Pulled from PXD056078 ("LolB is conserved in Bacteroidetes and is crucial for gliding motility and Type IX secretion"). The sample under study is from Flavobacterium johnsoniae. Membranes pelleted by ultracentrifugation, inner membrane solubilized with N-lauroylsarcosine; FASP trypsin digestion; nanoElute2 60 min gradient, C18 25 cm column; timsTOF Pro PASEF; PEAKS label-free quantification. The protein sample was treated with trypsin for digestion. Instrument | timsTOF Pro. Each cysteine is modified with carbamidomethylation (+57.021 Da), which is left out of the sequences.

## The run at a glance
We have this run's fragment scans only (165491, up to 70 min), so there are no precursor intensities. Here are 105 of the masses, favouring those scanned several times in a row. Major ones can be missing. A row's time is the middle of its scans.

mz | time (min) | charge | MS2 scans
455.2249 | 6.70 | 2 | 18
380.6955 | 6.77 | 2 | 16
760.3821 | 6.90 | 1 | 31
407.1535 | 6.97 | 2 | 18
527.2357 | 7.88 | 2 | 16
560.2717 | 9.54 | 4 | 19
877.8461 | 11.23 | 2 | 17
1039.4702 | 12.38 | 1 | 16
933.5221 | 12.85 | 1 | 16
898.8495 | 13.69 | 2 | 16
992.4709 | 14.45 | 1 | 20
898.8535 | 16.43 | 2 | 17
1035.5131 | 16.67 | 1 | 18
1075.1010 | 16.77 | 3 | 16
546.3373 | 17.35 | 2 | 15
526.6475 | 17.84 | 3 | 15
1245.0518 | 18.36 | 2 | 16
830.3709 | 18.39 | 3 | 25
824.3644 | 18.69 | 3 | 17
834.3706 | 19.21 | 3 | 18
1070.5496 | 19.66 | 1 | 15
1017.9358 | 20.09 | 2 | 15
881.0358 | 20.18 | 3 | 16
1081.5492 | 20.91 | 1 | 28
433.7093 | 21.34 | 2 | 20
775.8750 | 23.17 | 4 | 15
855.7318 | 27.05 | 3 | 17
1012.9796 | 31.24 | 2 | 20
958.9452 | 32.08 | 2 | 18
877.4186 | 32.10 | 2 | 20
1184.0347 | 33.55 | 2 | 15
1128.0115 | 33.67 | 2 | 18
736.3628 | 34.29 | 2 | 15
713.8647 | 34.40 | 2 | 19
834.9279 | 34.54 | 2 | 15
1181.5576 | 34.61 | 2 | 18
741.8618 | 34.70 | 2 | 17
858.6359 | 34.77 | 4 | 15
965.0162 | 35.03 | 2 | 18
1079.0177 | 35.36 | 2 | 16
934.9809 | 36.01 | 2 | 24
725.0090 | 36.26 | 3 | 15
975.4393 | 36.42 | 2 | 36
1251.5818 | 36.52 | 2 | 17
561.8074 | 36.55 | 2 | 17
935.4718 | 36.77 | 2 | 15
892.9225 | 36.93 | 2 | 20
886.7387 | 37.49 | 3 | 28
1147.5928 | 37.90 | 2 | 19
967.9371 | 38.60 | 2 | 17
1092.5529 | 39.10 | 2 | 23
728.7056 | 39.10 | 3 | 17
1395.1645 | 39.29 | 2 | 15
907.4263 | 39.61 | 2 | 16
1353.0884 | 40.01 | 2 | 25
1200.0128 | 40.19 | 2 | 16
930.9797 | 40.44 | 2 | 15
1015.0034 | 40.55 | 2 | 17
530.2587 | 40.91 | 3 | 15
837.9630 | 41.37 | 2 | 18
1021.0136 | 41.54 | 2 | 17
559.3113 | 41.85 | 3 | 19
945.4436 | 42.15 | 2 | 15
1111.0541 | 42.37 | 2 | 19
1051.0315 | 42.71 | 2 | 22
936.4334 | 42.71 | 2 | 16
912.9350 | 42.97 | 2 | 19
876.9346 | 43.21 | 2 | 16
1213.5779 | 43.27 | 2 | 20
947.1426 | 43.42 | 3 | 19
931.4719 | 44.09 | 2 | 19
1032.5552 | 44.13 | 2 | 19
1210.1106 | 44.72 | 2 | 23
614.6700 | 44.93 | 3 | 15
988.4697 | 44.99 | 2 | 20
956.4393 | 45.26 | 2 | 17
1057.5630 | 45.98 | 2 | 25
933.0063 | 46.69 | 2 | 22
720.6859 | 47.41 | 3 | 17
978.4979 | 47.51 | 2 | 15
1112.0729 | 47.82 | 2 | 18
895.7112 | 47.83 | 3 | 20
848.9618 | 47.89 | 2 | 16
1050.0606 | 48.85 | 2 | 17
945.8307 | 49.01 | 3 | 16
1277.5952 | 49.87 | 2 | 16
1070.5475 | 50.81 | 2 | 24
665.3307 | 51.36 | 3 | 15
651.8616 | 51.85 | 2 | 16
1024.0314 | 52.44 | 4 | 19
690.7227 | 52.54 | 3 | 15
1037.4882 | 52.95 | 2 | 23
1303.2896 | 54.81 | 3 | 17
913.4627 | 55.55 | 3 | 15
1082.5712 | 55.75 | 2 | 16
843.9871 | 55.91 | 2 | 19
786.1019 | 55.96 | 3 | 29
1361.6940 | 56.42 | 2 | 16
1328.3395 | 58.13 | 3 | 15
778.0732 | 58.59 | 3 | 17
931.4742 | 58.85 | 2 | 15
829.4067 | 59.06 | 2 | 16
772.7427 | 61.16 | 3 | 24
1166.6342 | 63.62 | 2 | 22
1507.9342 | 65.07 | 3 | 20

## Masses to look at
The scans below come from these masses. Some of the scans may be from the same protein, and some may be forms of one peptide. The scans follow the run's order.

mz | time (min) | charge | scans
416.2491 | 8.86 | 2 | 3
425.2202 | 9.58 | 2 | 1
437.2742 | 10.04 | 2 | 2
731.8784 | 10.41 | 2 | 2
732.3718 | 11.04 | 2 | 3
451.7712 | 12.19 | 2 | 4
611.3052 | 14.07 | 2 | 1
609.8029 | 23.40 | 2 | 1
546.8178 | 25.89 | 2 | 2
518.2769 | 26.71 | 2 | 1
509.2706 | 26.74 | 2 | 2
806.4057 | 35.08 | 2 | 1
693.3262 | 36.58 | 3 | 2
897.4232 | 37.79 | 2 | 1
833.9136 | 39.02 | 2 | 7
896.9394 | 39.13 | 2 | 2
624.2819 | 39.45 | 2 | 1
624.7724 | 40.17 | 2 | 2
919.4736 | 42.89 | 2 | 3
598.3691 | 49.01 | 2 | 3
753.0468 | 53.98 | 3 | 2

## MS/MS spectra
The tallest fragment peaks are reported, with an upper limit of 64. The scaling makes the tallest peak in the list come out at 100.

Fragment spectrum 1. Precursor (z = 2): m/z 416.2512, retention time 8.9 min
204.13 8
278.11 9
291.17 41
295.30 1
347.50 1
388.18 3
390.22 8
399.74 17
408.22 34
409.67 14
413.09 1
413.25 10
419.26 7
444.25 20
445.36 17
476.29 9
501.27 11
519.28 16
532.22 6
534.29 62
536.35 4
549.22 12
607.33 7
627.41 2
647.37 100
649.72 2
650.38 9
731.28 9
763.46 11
Annotation:
m/z 204.13: y2 +GK
m/z 291.17: y3 +S
m/z 419.26: y4 +K
m/z 534.29: y5 +D
m/z 647.37: y6 +I
m/z 444.25: int. IDKS
Peptide call: AIIDKSGK, 99%

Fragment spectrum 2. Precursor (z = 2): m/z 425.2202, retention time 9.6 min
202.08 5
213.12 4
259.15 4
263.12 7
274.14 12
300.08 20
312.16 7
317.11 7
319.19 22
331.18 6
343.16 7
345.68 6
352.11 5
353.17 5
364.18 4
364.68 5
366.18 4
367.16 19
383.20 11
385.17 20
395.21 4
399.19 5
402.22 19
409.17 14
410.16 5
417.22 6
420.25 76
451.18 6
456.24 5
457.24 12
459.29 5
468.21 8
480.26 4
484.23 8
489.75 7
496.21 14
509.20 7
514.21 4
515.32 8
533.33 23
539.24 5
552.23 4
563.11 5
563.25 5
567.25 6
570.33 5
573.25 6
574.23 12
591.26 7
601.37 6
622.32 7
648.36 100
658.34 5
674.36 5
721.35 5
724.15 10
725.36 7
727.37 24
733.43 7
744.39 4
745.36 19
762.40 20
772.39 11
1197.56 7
Annotation:
m/z 319.19: y3 +ATK
m/z 420.25: y4 +T
m/z 533.33: y5 +L
m/z 648.36: y6 +D
m/z 762.40: y7 +N
m/z 202.08: b2 +SN
m/z 317.11: b3 +D
m/z 515.32: y5-H2O
m/z 744.39: y7-H2O
m/z 745.36: y7-NH3
m/z 300.08: b3-NH3
m/z 514.21: b5-NH3
m/z 343.16: int. NDL
Peptide call: SNDLTATK, 99%

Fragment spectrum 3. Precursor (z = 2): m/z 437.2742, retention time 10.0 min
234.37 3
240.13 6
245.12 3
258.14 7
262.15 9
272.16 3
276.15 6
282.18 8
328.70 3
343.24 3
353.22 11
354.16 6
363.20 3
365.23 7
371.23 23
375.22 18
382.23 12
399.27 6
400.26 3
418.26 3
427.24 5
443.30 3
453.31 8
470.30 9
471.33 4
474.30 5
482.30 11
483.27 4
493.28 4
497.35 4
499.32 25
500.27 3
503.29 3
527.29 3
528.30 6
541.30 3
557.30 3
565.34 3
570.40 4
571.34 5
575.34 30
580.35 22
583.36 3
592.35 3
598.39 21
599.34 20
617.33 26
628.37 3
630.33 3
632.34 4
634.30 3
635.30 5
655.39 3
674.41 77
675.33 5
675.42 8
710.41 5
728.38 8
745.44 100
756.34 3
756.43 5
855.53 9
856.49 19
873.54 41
Annotation:
m/z 276.15: y2 +EK
m/z 375.22: y3 +V
m/z 474.30: y4 +V
m/z 575.34: y5 +T
m/z 674.41: y6 +V
m/z 745.44: y7 +A
m/z 499.32: b5
m/z 598.39: b6 +V
m/z 258.14: y2-H2O
m/z 328.70: y6-H2O^2
m/z 282.18: b3-NH3
m/z 482.30: b5-NH3
m/z 710.41: b7-NH3
m/z 570.40: a6
m/z 873.54: precursor
m/z 272.16: int. AVT
Peptide call: KAVTVVEK, 99%

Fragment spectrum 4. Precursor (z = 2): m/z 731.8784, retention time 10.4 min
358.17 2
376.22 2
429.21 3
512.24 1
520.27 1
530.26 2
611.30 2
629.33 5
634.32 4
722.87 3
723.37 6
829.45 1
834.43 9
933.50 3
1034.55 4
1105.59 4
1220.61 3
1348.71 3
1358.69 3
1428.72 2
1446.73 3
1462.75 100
Annotation:
m/z 376.22: y3 +TQK
m/z 520.27: y5 +GS
m/z 634.32: y6 +N
m/z 834.43: y8 +TV
m/z 933.50: y9 +V
m/z 1034.55: y10 +T
m/z 1105.59: y11 +A
m/z 1220.61: y12 +D
m/z 1348.71: y13 +K
m/z 358.17: b3 +NKD
m/z 429.21: b4 +A
m/z 530.26: b5 +T
m/z 629.33: b6 +V
m/z 829.45: b8 +TV
m/z 512.24: b5-H2O
m/z 611.30: b6-H2O
m/z 722.87: precursor-H2O^2
m/z 723.37: precursor-NH3^2
m/z 1462.75: precursor
Peptide call: NKDATVTVNGSTQK, 99%

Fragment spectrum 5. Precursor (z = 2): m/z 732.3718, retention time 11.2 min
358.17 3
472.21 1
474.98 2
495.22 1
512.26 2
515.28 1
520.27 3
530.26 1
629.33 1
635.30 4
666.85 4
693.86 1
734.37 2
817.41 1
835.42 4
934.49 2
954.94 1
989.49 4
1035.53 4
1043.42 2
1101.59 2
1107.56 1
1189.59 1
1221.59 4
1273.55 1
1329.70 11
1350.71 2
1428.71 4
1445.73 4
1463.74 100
Relative to scan 4, the neutral mass is about 0.99 Da heavier. The peaks in common include that scan's b3, b5, b6 and y5. Shifted by that mass: scan 4's y6 to 635.30, y8 to 835.42, y9 to 934.49, y10 to 1035.53, y12 to 1221.59.
Annotation:
m/z 520.27: y5
m/z 635.30: y6 +N(deam)
m/z 734.37: y7 +V
m/z 835.42: y8 +T
m/z 934.49: y9 +V
m/z 1035.53: y10 +T
m/z 1221.59: y12 +DA
m/z 358.17: b3 +NKD
m/z 530.26: b5 +AT
m/z 629.33: b6 +V
m/z 1189.59: b12
m/z 817.41: y8-H2O
m/z 666.85: y13-NH3^2
m/z 512.26: b5-H2O
m/z 1463.74: precursor
Peptide call: NKDATVTVN(deam)GSTQK, 98%

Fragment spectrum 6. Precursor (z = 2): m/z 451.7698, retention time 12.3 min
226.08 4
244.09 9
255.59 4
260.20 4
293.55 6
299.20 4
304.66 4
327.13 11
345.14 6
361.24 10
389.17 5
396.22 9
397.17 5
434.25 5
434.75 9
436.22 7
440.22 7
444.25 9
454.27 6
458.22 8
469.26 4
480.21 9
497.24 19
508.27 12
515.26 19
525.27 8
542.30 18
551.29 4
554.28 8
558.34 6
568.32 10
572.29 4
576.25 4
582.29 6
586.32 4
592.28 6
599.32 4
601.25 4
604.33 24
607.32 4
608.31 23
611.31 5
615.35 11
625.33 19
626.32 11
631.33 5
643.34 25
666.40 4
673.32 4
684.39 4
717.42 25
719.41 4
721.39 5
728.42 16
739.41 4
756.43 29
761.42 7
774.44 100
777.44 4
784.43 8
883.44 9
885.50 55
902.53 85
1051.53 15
Annotation:
m/z 260.20: y2 +IK
m/z 361.24: y3 +T
m/z 604.33: y5 +NE
m/z 717.42: y6 +L
m/z 774.44: y7 +G
m/z 299.20: b3 +KGL
m/z 542.30: b5 +NE
m/z 643.34: b6 +T
m/z 756.43: b7 +I
m/z 586.32: y5-H2O
m/z 396.22: b4-NH3
m/z 525.27: b5-NH3
m/z 625.33: b6-H2O
m/z 626.32: b6-NH3
m/z 739.41: b7-NH3
m/z 615.35: a6
m/z 902.53: precursor
m/z 327.13: int. NET-H2O
m/z 345.14: int. NET
m/z 458.22: int. LNET
Peptide call: KGLNETIK, 99%

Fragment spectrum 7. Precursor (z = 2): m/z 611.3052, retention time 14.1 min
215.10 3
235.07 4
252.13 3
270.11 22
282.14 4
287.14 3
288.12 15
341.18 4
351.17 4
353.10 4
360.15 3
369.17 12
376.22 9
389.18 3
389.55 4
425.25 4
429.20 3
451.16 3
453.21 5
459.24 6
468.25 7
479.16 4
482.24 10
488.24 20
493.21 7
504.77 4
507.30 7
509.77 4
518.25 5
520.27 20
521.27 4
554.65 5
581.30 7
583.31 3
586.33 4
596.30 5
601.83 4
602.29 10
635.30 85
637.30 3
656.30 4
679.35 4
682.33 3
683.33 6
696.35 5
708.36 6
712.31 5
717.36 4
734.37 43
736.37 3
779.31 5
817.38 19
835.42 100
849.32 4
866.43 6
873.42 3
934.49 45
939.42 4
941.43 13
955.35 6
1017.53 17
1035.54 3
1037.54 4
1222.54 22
Compared with scan 5, the neutral mass is about 242.13 Da lighter. Shared peaks include scan 5's y5, y6, y7, y8, y9 and y10. Shifted by that mass: scan 5's b5 to 288.12 (b3 here).
Annotation:
m/z 376.22: y3 +TQK
m/z 520.27: y5 +GS
m/z 635.30: y6 +N(deam)
m/z 734.37: y7 +V
m/z 835.42: y8 +T
m/z 934.49: y9 +V
m/z 1035.54: y10 +T
m/z 288.12: b3 +DAT
m/z 488.24: b5 +VT
m/z 1017.53: y10-H2O
m/z 270.11: b3-H2O
m/z 369.17: b4-H2O
m/z 602.29: precursor-H2O^2
Peptide call: DATVTVN(deam)GSTQK, 99%

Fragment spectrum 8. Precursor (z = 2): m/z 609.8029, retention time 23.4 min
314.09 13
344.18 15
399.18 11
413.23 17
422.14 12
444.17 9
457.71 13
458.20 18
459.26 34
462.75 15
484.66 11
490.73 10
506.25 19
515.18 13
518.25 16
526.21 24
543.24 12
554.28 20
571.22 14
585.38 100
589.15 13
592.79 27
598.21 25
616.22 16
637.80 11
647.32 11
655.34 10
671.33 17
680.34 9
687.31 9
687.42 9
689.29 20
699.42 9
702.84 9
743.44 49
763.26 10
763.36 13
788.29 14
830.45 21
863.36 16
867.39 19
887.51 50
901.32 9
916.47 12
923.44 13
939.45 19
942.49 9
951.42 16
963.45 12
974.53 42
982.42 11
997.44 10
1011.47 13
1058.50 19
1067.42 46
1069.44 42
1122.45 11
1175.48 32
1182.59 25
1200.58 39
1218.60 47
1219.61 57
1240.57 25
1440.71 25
Annotation:
m/z 585.38: y5
m/z 743.44: y7 +GT
m/z 887.51: y9 +GS
m/z 974.53: y10 +S
m/z 314.09: b3-H2O
m/z 515.18: b6-H2O
m/z 616.22: b7-H2O
m/z 939.45: b10-H2O
m/z 1218.60: precursor
m/z 1219.61: precursor isotope
Peptide call: EDSGSGTPLLSR, 90%

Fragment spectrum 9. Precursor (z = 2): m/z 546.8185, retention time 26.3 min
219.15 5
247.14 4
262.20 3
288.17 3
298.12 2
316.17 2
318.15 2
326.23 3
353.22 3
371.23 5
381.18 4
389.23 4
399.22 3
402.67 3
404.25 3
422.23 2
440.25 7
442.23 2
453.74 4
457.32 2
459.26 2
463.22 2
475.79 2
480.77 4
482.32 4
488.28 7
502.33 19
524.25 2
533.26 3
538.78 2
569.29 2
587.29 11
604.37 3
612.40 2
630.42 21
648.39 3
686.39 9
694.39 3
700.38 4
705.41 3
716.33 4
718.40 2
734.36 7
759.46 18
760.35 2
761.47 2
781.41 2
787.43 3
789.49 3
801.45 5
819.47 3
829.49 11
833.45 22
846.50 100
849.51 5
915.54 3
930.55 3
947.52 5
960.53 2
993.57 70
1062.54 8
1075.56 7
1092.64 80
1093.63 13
Annotation:
m/z 389.23: y3 +EIK
m/z 502.33: y4 +L
m/z 630.42: y5 +K
m/z 759.46: y6 +E
m/z 846.50: y7 +S
m/z 993.57: y8 +F
m/z 247.14: b2 +VF
m/z 463.22: b4 +SE
m/z 833.45: b7 +KLE
m/z 371.23: y3-H2O
m/z 612.40: y5-H2O
m/z 488.28: y8-H2O^2
m/z 316.17: b3-H2O
m/z 686.39: b6-H2O
m/z 219.15: a2
m/z 1092.64: precursor
Peptide call: VFSEKLEIK, 99%

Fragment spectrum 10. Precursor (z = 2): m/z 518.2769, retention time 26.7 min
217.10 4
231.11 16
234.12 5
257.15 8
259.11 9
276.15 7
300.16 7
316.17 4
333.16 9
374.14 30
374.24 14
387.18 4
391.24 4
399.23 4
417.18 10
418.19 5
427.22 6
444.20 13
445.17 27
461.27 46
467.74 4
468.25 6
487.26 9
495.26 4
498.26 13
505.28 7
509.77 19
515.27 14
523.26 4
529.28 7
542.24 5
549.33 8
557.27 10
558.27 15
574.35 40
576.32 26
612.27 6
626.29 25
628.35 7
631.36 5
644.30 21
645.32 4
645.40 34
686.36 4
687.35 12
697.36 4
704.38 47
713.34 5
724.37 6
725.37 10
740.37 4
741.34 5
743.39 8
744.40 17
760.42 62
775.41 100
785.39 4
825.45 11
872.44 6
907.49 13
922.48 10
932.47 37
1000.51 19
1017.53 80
Annotation:
m/z 374.24: y3 +VQK
m/z 461.27: y4 +S
m/z 574.35: y5 +L
m/z 645.40: y6 +A
m/z 760.42: y7 +D
m/z 907.49: y8 +F
m/z 743.39: y7-NH3
m/z 259.11: b2-NH3
m/z 374.14: b3-NH3
m/z 445.17: b4-NH3
m/z 557.27: b5-H2O
m/z 644.30: b6-H2O
Peptide call: QFDALSVQK, 99%

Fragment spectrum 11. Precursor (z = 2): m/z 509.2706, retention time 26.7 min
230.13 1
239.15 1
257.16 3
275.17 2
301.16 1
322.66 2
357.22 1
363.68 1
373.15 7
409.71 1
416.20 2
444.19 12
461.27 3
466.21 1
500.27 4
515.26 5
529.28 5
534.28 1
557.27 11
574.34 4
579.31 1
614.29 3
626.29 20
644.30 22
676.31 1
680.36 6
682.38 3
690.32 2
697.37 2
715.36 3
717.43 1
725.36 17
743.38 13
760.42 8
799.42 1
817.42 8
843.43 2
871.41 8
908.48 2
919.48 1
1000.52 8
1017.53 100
Annotation:
m/z 275.17: y2 +QK
m/z 461.27: y4 +SV
m/z 373.15: b3 +QFD(-h2o)
m/z 444.19: b4 +A
m/z 557.27: b5 +L
m/z 644.30: b6 +S
m/z 743.38: b7 +V
m/z 257.16: y2-H2O
m/z 626.29: b6-H2O
m/z 725.36: b7-H2O
m/z 416.20: a4
m/z 529.28: a5
m/z 500.27: precursor-H2O^2
m/z 1017.53: precursor
Peptide call: QFD(-h2o)ALSVQK, 25%

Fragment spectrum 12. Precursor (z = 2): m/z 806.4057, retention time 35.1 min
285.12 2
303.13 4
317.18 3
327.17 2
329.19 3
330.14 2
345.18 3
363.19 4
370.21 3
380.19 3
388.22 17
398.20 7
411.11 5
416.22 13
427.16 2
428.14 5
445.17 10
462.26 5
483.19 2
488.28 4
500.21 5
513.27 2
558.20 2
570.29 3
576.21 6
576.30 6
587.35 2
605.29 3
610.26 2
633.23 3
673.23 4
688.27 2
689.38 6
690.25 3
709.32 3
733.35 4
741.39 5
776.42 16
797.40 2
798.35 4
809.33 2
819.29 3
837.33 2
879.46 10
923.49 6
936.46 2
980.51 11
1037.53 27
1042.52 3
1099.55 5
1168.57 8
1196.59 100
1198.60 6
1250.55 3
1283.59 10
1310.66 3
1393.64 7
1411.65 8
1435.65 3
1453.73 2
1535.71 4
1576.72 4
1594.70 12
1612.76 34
Annotation:
m/z 488.28: y4
m/z 587.35: y5 +V
m/z 879.46: y7 +YE
m/z 1042.52: y8 +Y
m/z 1099.55: y9 +G
m/z 1196.59: y10 +P
m/z 1453.73: y13 +SGL
m/z 303.13: b4
m/z 416.22: b5 +L
m/z 513.27: b6 +P
m/z 570.29: b7 +G
m/z 733.35: b8 +Y
m/z 285.12: b4-H2O
m/z 398.20: b5-H2O
m/z 388.22: a5
m/z 797.40: precursor-H2O^2
m/z 345.18: int. SSGL
m/z 709.32: int. PGYYEV
Peptide call: ASSGLPGYYEVNLNK, 99%
Apparently also in the isolation window: SNQDMGGFSLNVDTK (2+, m/z 806.87): b3 330.14, y3 363.19, b4 445.17, y4 462.26, b5 576.21, y5 576.30, b6 633.23, y6 689.38, b7 690.25, y7 776.42, y8 923.49, y9 980.51, y10 1037.53, y11 1168.57, b12 1250.55, y12 1283.59, y13 1411.65

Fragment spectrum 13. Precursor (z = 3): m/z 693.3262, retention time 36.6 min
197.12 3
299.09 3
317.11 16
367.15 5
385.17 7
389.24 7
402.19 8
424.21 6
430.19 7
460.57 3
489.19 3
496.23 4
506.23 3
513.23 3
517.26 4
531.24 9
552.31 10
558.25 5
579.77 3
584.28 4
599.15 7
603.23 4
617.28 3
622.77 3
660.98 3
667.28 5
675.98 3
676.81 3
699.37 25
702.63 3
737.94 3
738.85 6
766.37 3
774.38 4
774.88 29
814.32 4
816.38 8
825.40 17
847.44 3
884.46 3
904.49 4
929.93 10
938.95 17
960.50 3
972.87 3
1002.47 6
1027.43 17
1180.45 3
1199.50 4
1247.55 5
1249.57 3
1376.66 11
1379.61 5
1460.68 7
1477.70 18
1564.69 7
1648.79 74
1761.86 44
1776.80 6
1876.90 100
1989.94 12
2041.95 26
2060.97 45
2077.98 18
Against scan 2, the neutral mass is about 1228.53 Da heavier. Recurring here: scan 2's b3. Moved by the same mass: that scan's y4 to 1648.79 (y14 here), y5 to 1761.86 (y15 here), y6 to 1876.90 (y16 here).
Annotation:
m/z 389.24: y3 +IEK
m/z 552.31: y4 +Y
m/z 699.37: y5 +F
m/z 1247.55: y10
m/z 738.85: y12^2 +TK
m/z 774.38: y13^2 +A
m/z 1648.79: y14 +T
m/z 1761.86: y15 +L
m/z 1876.90: y16 +D
m/z 938.95: y16^2
m/z 317.11: b3 +SND
m/z 430.19: b4 +L
m/z 531.24: b5 +T
m/z 1379.61: b13
m/z 558.25: y9-NH3^2
m/z 816.38: y14-NH3^2
m/z 513.23: b5-H2O
m/z 584.28: b6-H2O
m/z 2077.98: precursor
Peptide call: SNDLTATKDDNGFFYIEK, 99%

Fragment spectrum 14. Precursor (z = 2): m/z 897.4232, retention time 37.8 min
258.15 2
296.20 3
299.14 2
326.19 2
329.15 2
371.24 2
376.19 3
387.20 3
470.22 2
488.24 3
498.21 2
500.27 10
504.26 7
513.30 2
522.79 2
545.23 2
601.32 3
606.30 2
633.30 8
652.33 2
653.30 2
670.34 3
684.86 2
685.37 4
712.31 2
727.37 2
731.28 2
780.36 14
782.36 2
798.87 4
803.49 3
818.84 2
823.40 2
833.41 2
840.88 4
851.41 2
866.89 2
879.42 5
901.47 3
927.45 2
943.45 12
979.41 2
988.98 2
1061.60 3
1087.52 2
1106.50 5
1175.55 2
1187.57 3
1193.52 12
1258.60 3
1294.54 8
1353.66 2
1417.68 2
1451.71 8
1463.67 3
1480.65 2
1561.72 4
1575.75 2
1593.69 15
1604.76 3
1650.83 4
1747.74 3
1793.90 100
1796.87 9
Annotation:
m/z 376.19: y3 +SNR
m/z 504.26: y4 +Q
m/z 633.30: y5 +E
m/z 780.36: y6 +F
m/z 1106.50: y8 +YY
m/z 1193.52: y9 +S
m/z 712.31: y11^2 +ET
m/z 1480.65: y12 +G
m/z 1593.69: y13 +I
m/z 840.88: y14^2 +S
m/z 500.27: b5
m/z 601.32: b6 +T
m/z 851.41: b8 +SY
m/z 545.23: y8-NH3^2
m/z 296.20: b3-H2O
m/z 670.34: b7-H2O
m/z 833.41: b8-H2O
Peptide call: LSIGETSYYFEQSNR, 99%

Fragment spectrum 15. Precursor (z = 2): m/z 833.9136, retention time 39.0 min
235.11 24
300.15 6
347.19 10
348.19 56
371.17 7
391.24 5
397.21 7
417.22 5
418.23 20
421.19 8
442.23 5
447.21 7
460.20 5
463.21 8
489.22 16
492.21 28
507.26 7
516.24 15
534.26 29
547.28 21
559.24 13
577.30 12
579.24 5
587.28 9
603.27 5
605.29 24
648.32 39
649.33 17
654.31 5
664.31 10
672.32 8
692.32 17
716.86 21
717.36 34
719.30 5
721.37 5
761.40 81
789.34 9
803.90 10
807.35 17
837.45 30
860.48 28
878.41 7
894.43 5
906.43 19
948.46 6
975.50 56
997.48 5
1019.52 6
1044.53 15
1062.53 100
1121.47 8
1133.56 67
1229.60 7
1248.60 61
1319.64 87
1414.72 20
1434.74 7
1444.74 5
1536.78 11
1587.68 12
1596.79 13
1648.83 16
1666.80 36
Annotation:
m/z 347.19: y3 +AEK
m/z 418.23: y4 +A
m/z 547.28: y5 +E
m/z 648.32: y6 +T
m/z 761.40: y7 +L
m/z 860.48: y8 +V
m/z 975.50: y9 +D
m/z 1062.53: y10 +S
m/z 1133.56: y11 +A
m/z 1248.60: y12 +D
m/z 1319.64: y13 +A
m/z 716.86: y14^2 +I
m/z 235.11: b2 +AY
m/z 348.19: b3 +I
m/z 534.26: b5 +AD
m/z 605.29: b6 +A
m/z 692.32: b7 +S
m/z 807.35: b8 +D
m/z 906.43: b9 +V
m/z 1019.52: b10 +L
m/z 1044.53: y10-H2O
m/z 1414.72: y14-H2O
m/z 516.24: b5-H2O
m/z 587.28: b6-H2O
m/z 789.34: b8-H2O
m/z 577.30: a6
m/z 717.36: y14^2 isotope
Peptide call: AYIADASDVLTEAAEK, 99%

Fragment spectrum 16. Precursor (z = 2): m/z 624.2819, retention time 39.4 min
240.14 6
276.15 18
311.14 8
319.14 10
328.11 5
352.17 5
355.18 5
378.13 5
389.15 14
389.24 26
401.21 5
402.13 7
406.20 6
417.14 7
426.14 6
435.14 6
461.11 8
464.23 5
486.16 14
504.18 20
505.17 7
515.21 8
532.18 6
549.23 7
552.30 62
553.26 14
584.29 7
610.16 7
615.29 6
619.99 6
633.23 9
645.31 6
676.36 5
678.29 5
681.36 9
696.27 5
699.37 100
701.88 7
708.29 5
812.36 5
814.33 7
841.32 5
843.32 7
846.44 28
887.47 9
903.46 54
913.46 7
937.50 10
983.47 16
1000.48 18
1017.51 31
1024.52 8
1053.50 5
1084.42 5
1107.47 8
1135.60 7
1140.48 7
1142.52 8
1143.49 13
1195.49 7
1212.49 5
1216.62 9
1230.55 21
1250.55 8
Compared with scan 13, the neutral mass is about 830.41 Da lighter. Recurring here: that scan's y3, y4 and y5.
Annotation:
m/z 276.15: y2 +EK
m/z 389.24: y3 +I
m/z 552.30: y4 +Y
m/z 699.37: y5 +F
m/z 846.44: y6 +F
m/z 903.46: y7 +G
m/z 1017.51: y8 +N
m/z 402.13: b4
m/z 696.27: b6 +FF
m/z 681.36: y5-H2O
m/z 1000.48: y8-NH3
m/z 532.18: b5-NH3
m/z 841.32: b7-H2O
m/z 1084.42: b9-NH3
m/z 311.14: int. FY
m/z 352.17: int. GFF
m/z 406.20: int. YIE
m/z 553.26: int. FYIE
Peptide call: DDNGFFYIEK, 99%

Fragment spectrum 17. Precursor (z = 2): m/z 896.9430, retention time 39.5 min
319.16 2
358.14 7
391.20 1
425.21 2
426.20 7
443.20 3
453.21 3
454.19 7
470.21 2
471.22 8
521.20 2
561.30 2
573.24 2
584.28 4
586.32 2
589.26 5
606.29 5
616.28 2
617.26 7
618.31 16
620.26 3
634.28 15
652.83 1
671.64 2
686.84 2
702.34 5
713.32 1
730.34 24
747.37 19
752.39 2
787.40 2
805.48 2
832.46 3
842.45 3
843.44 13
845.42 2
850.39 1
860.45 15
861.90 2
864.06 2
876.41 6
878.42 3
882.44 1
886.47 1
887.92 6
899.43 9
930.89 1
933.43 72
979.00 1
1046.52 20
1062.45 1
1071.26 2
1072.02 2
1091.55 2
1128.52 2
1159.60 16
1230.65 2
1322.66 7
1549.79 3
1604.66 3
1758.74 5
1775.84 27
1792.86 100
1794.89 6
Annotation:
m/z 561.30: y5
m/z 876.41: y8 +EEG
m/z 933.43: y9 +G
m/z 1159.60: y11 +LI
m/z 1322.66: y12 +Y
m/z 1549.79: y14 +NL
m/z 358.14: b3 +QDN
m/z 471.22: b4 +L
m/z 634.28: b5 +Y
m/z 747.37: b6 +L
m/z 860.45: b7 +I
m/z 1046.52: b9 +GE
m/z 652.83: y12-H2O^2
m/z 453.21: b4-H2O
m/z 454.19: b4-NH3
m/z 616.28: b5-H2O
m/z 617.26: b5-NH3
m/z 730.34: b6-NH3
m/z 842.45: b7-H2O
m/z 843.44: b7-NH3
m/z 606.29: a5
m/z 832.46: a7
m/z 887.92: precursor-H2O^2
m/z 1792.86: precursor
m/z 391.20: int. NLY
Peptide call: QDNLYLIGEEGSEGLR, 99%

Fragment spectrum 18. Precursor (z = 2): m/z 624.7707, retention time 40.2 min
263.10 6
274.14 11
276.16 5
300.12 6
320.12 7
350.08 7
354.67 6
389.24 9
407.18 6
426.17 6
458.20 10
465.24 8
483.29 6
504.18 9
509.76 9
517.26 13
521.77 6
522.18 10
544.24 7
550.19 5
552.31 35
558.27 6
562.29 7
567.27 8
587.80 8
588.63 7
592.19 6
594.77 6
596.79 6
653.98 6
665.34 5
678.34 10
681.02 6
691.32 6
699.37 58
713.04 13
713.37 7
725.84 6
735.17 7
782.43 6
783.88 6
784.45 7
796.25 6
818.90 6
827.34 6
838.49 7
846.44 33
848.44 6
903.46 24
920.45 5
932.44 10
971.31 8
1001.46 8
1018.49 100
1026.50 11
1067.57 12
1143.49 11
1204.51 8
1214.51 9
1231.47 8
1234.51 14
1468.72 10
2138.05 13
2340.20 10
Relative to scan 16, this peptide measures about 0.98 Da heavier. Shared peaks include scan 16's y2, y3, y4, y5, y6 and y7. Shifted by that mass: scan 16's y8 to 1018.49.
Annotation:
m/z 276.16: y2 +EK
m/z 389.24: y3 +I
m/z 552.31: y4 +Y
m/z 699.37: y5 +F
m/z 846.44: y6 +F
m/z 903.46: y7 +G
m/z 1018.49: y8 +N(deam)
m/z 567.27: y9^2 +D
m/z 1001.46: y8-NH3
Peptide call: DDN(deam)GFFYIEK, 99%

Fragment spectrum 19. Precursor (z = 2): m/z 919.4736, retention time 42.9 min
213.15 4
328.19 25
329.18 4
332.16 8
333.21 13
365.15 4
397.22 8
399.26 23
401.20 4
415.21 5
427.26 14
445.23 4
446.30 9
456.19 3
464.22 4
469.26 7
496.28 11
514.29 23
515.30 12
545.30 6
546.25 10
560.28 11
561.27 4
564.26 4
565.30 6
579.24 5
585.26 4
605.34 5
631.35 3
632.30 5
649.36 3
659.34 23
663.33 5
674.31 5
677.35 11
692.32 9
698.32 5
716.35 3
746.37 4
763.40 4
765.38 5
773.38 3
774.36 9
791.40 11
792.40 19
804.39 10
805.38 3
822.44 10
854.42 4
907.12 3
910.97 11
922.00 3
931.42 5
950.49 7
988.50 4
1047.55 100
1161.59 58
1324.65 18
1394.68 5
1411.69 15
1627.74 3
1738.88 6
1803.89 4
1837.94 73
Annotation:
m/z 333.21: y3 +SVK
m/z 446.30: y4 +L
m/z 822.44: y7 +NDF
m/z 950.49: y8 +Q
m/z 1047.55: y9 +P
m/z 1161.59: y10 +N
m/z 1324.65: y11 +Y
m/z 1411.69: y12 +S
m/z 1738.88: y15 +IDV
m/z 328.19: b3 +VID
m/z 427.26: b4 +V
m/z 514.29: b5 +S
m/z 677.35: b6 +Y
m/z 791.40: b7 +N
m/z 1394.68: y12-NH3
m/z 804.39: y14-H2O^2
m/z 496.28: b5-H2O
m/z 659.34: b6-H2O
m/z 773.38: b7-H2O
m/z 774.36: b7-NH3
m/z 763.40: a7
m/z 910.97: precursor-NH3^2
m/z 1837.94: precursor
m/z 464.22: int. VSYN
Peptide call: VIDVSYNPQNDFLSVK, 99%

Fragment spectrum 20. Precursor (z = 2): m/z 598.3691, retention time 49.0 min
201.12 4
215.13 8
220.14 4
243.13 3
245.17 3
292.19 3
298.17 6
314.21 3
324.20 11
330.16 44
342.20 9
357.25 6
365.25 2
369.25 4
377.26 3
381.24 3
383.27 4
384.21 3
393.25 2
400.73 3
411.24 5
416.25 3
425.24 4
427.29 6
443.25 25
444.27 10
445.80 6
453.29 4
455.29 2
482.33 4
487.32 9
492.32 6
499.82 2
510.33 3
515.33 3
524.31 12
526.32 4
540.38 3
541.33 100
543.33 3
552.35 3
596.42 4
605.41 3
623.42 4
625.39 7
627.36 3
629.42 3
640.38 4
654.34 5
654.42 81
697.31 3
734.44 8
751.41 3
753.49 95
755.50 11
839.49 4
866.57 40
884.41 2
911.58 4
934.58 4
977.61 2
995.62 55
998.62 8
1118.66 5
Annotation:
m/z 357.25: y3 +LPK
m/z 541.33: y5 +PS
m/z 654.42: y6 +L
m/z 753.49: y7 +V
m/z 866.57: y8 +L
m/z 995.62: y9 +E
m/z 201.12: b2 +SI
m/z 330.16: b3 +E
m/z 443.25: b4 +L
m/z 839.49: b8
m/z 977.61: y9-H2O
m/z 425.24: b4-H2O
m/z 524.31: b5-H2O
m/z 734.44: b7-H2O
m/z 243.13: int. IE
m/z 455.29: int. IELV
Peptide call: SIELVLPSLPK, 99%

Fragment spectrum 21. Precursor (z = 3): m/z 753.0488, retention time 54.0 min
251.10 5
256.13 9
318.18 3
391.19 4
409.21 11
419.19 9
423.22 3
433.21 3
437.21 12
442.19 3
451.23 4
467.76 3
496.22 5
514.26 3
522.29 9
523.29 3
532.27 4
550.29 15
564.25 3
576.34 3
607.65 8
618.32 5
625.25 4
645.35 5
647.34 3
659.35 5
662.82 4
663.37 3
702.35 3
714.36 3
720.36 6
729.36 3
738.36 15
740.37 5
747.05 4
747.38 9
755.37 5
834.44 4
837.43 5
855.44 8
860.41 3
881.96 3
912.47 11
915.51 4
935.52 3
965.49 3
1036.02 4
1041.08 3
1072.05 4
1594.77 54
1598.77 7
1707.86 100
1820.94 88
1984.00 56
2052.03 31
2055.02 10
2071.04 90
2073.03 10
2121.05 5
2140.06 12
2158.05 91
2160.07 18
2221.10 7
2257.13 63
Annotation:
m/z 496.22: y4
m/z 738.36: y6 +IE
m/z 837.43: y7 +V
m/z 965.49: y8 +Q
m/z 662.82: y11^2 +PFD
m/z 1594.77: y13 +NR
m/z 1707.86: y14 +L
m/z 1820.94: y15 +I
m/z 1984.00: y16 +Y
m/z 2071.04: y17 +S
m/z 1036.02: y17^2
m/z 2158.05: y18 +S
m/z 437.21: b4
m/z 550.29: b5 +I
m/z 663.37: b6 +L
m/z 2140.06: y18-H2O
m/z 256.13: b3-H2O
m/z 419.19: b4-H2O
m/z 532.27: b5-H2O
m/z 915.51: b8-H2O
m/z 702.35: b12-NH3^2
m/z 409.21: a4
m/z 522.29: a5
m/z 747.05: precursor-H2O^3
m/z 747.38: precursor-NH3^3
m/z 2257.13: precursor
m/z 251.10: int. SY
Peptide call: VSSYILNRPFDQVIEMMSK, 99%

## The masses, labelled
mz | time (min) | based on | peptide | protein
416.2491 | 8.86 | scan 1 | AIIDKSGK | GspD-like type II secretion system secretin protein (A5FMB4)
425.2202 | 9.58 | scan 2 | SNDLTATK | GspD-like type II secretion system secretin protein (A5FMB4)
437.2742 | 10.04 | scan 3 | KAVTVVEK | GspD-like type II secretion system secretin protein (A5FMB4)
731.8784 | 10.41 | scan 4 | NKDATVTVNGSTQK | GspD-like type II secretion system secretin protein (A5FMB4)
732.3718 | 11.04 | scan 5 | NKDATVTVN(deam)GSTQK | GspD-like type II secretion system secretin protein (A5FMB4)
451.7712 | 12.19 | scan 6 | KGLNETIK | GspD-like type II secretion system secretin protein (A5FMB4)
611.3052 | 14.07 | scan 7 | DATVTVN(deam)GSTQK | GspD-like type II secretion system secretin protein (A5FMB4)
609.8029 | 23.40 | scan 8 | EDSGSGTPLLSR | GspD-like type II secretion system secretin protein (A5FMB4)
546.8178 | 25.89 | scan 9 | VFSEKLEIK | GspD-like type II secretion system secretin protein (A5FMB4)
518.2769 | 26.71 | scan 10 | QFDALSVQK | GspD-like type II secretion system secretin protein (A5FMB4)
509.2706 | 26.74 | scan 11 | QFD(-h2o)ALSVQK (only a guess) | GspD-like type II secretion system secretin protein (A5FMB4), if the peptide is right
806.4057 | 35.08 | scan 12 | ASSGLPGYYEVNLNK | GspD-like type II secretion system secretin protein (A5FMB4)
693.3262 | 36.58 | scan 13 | SNDLTATKDDNGFFYIEK | GspD-like type II secretion system secretin protein (A5FMB4)
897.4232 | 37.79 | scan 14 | LSIGETSYYFEQSNR | GspD-like type II secretion system secretin protein (A5FMB4)
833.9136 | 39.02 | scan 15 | AYIADASDVLTEAAEK | GspD-like type II secretion system secretin protein (A5FMB4)
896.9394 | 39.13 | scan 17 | QDNLYLIGEEGSEGLR | GspD-like type II secretion system secretin protein (A5FMB4)
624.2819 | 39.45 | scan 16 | DDNGFFYIEK | GspD-like type II secretion system secretin protein (A5FMB4)
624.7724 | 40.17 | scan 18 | DDN(deam)GFFYIEK | GspD-like type II secretion system secretin protein (A5FMB4)
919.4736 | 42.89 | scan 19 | VIDVSYNPQNDFLSVK | GspD-like type II secretion system secretin protein (A5FMB4)
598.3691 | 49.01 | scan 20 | SIELVLPSLPK | GspD-like type II secretion system secretin protein (A5FMB4)
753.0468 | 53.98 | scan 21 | VSSYILNRPFDQVIEMMSK | GspD-like type II secretion system secretin protein (A5FMB4)

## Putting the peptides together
- Scans 1, 2, 3, 4, 5, 6, 7, 8, 9, 10, 12, 13, 14, 15, 16, 17, 18, 19, 20 and 21: 18 peptides of GspD-like type II secretion system secretin protein (Fjoh_0618, A5FMB4). These scans cover residues 30-46, 116-123, 128-143, 155-162, 175-225, 231-245, 253-268, 311-326, 337-356, 491-505 and 593-604 of its 634 residues. Scan 11 may belong here too.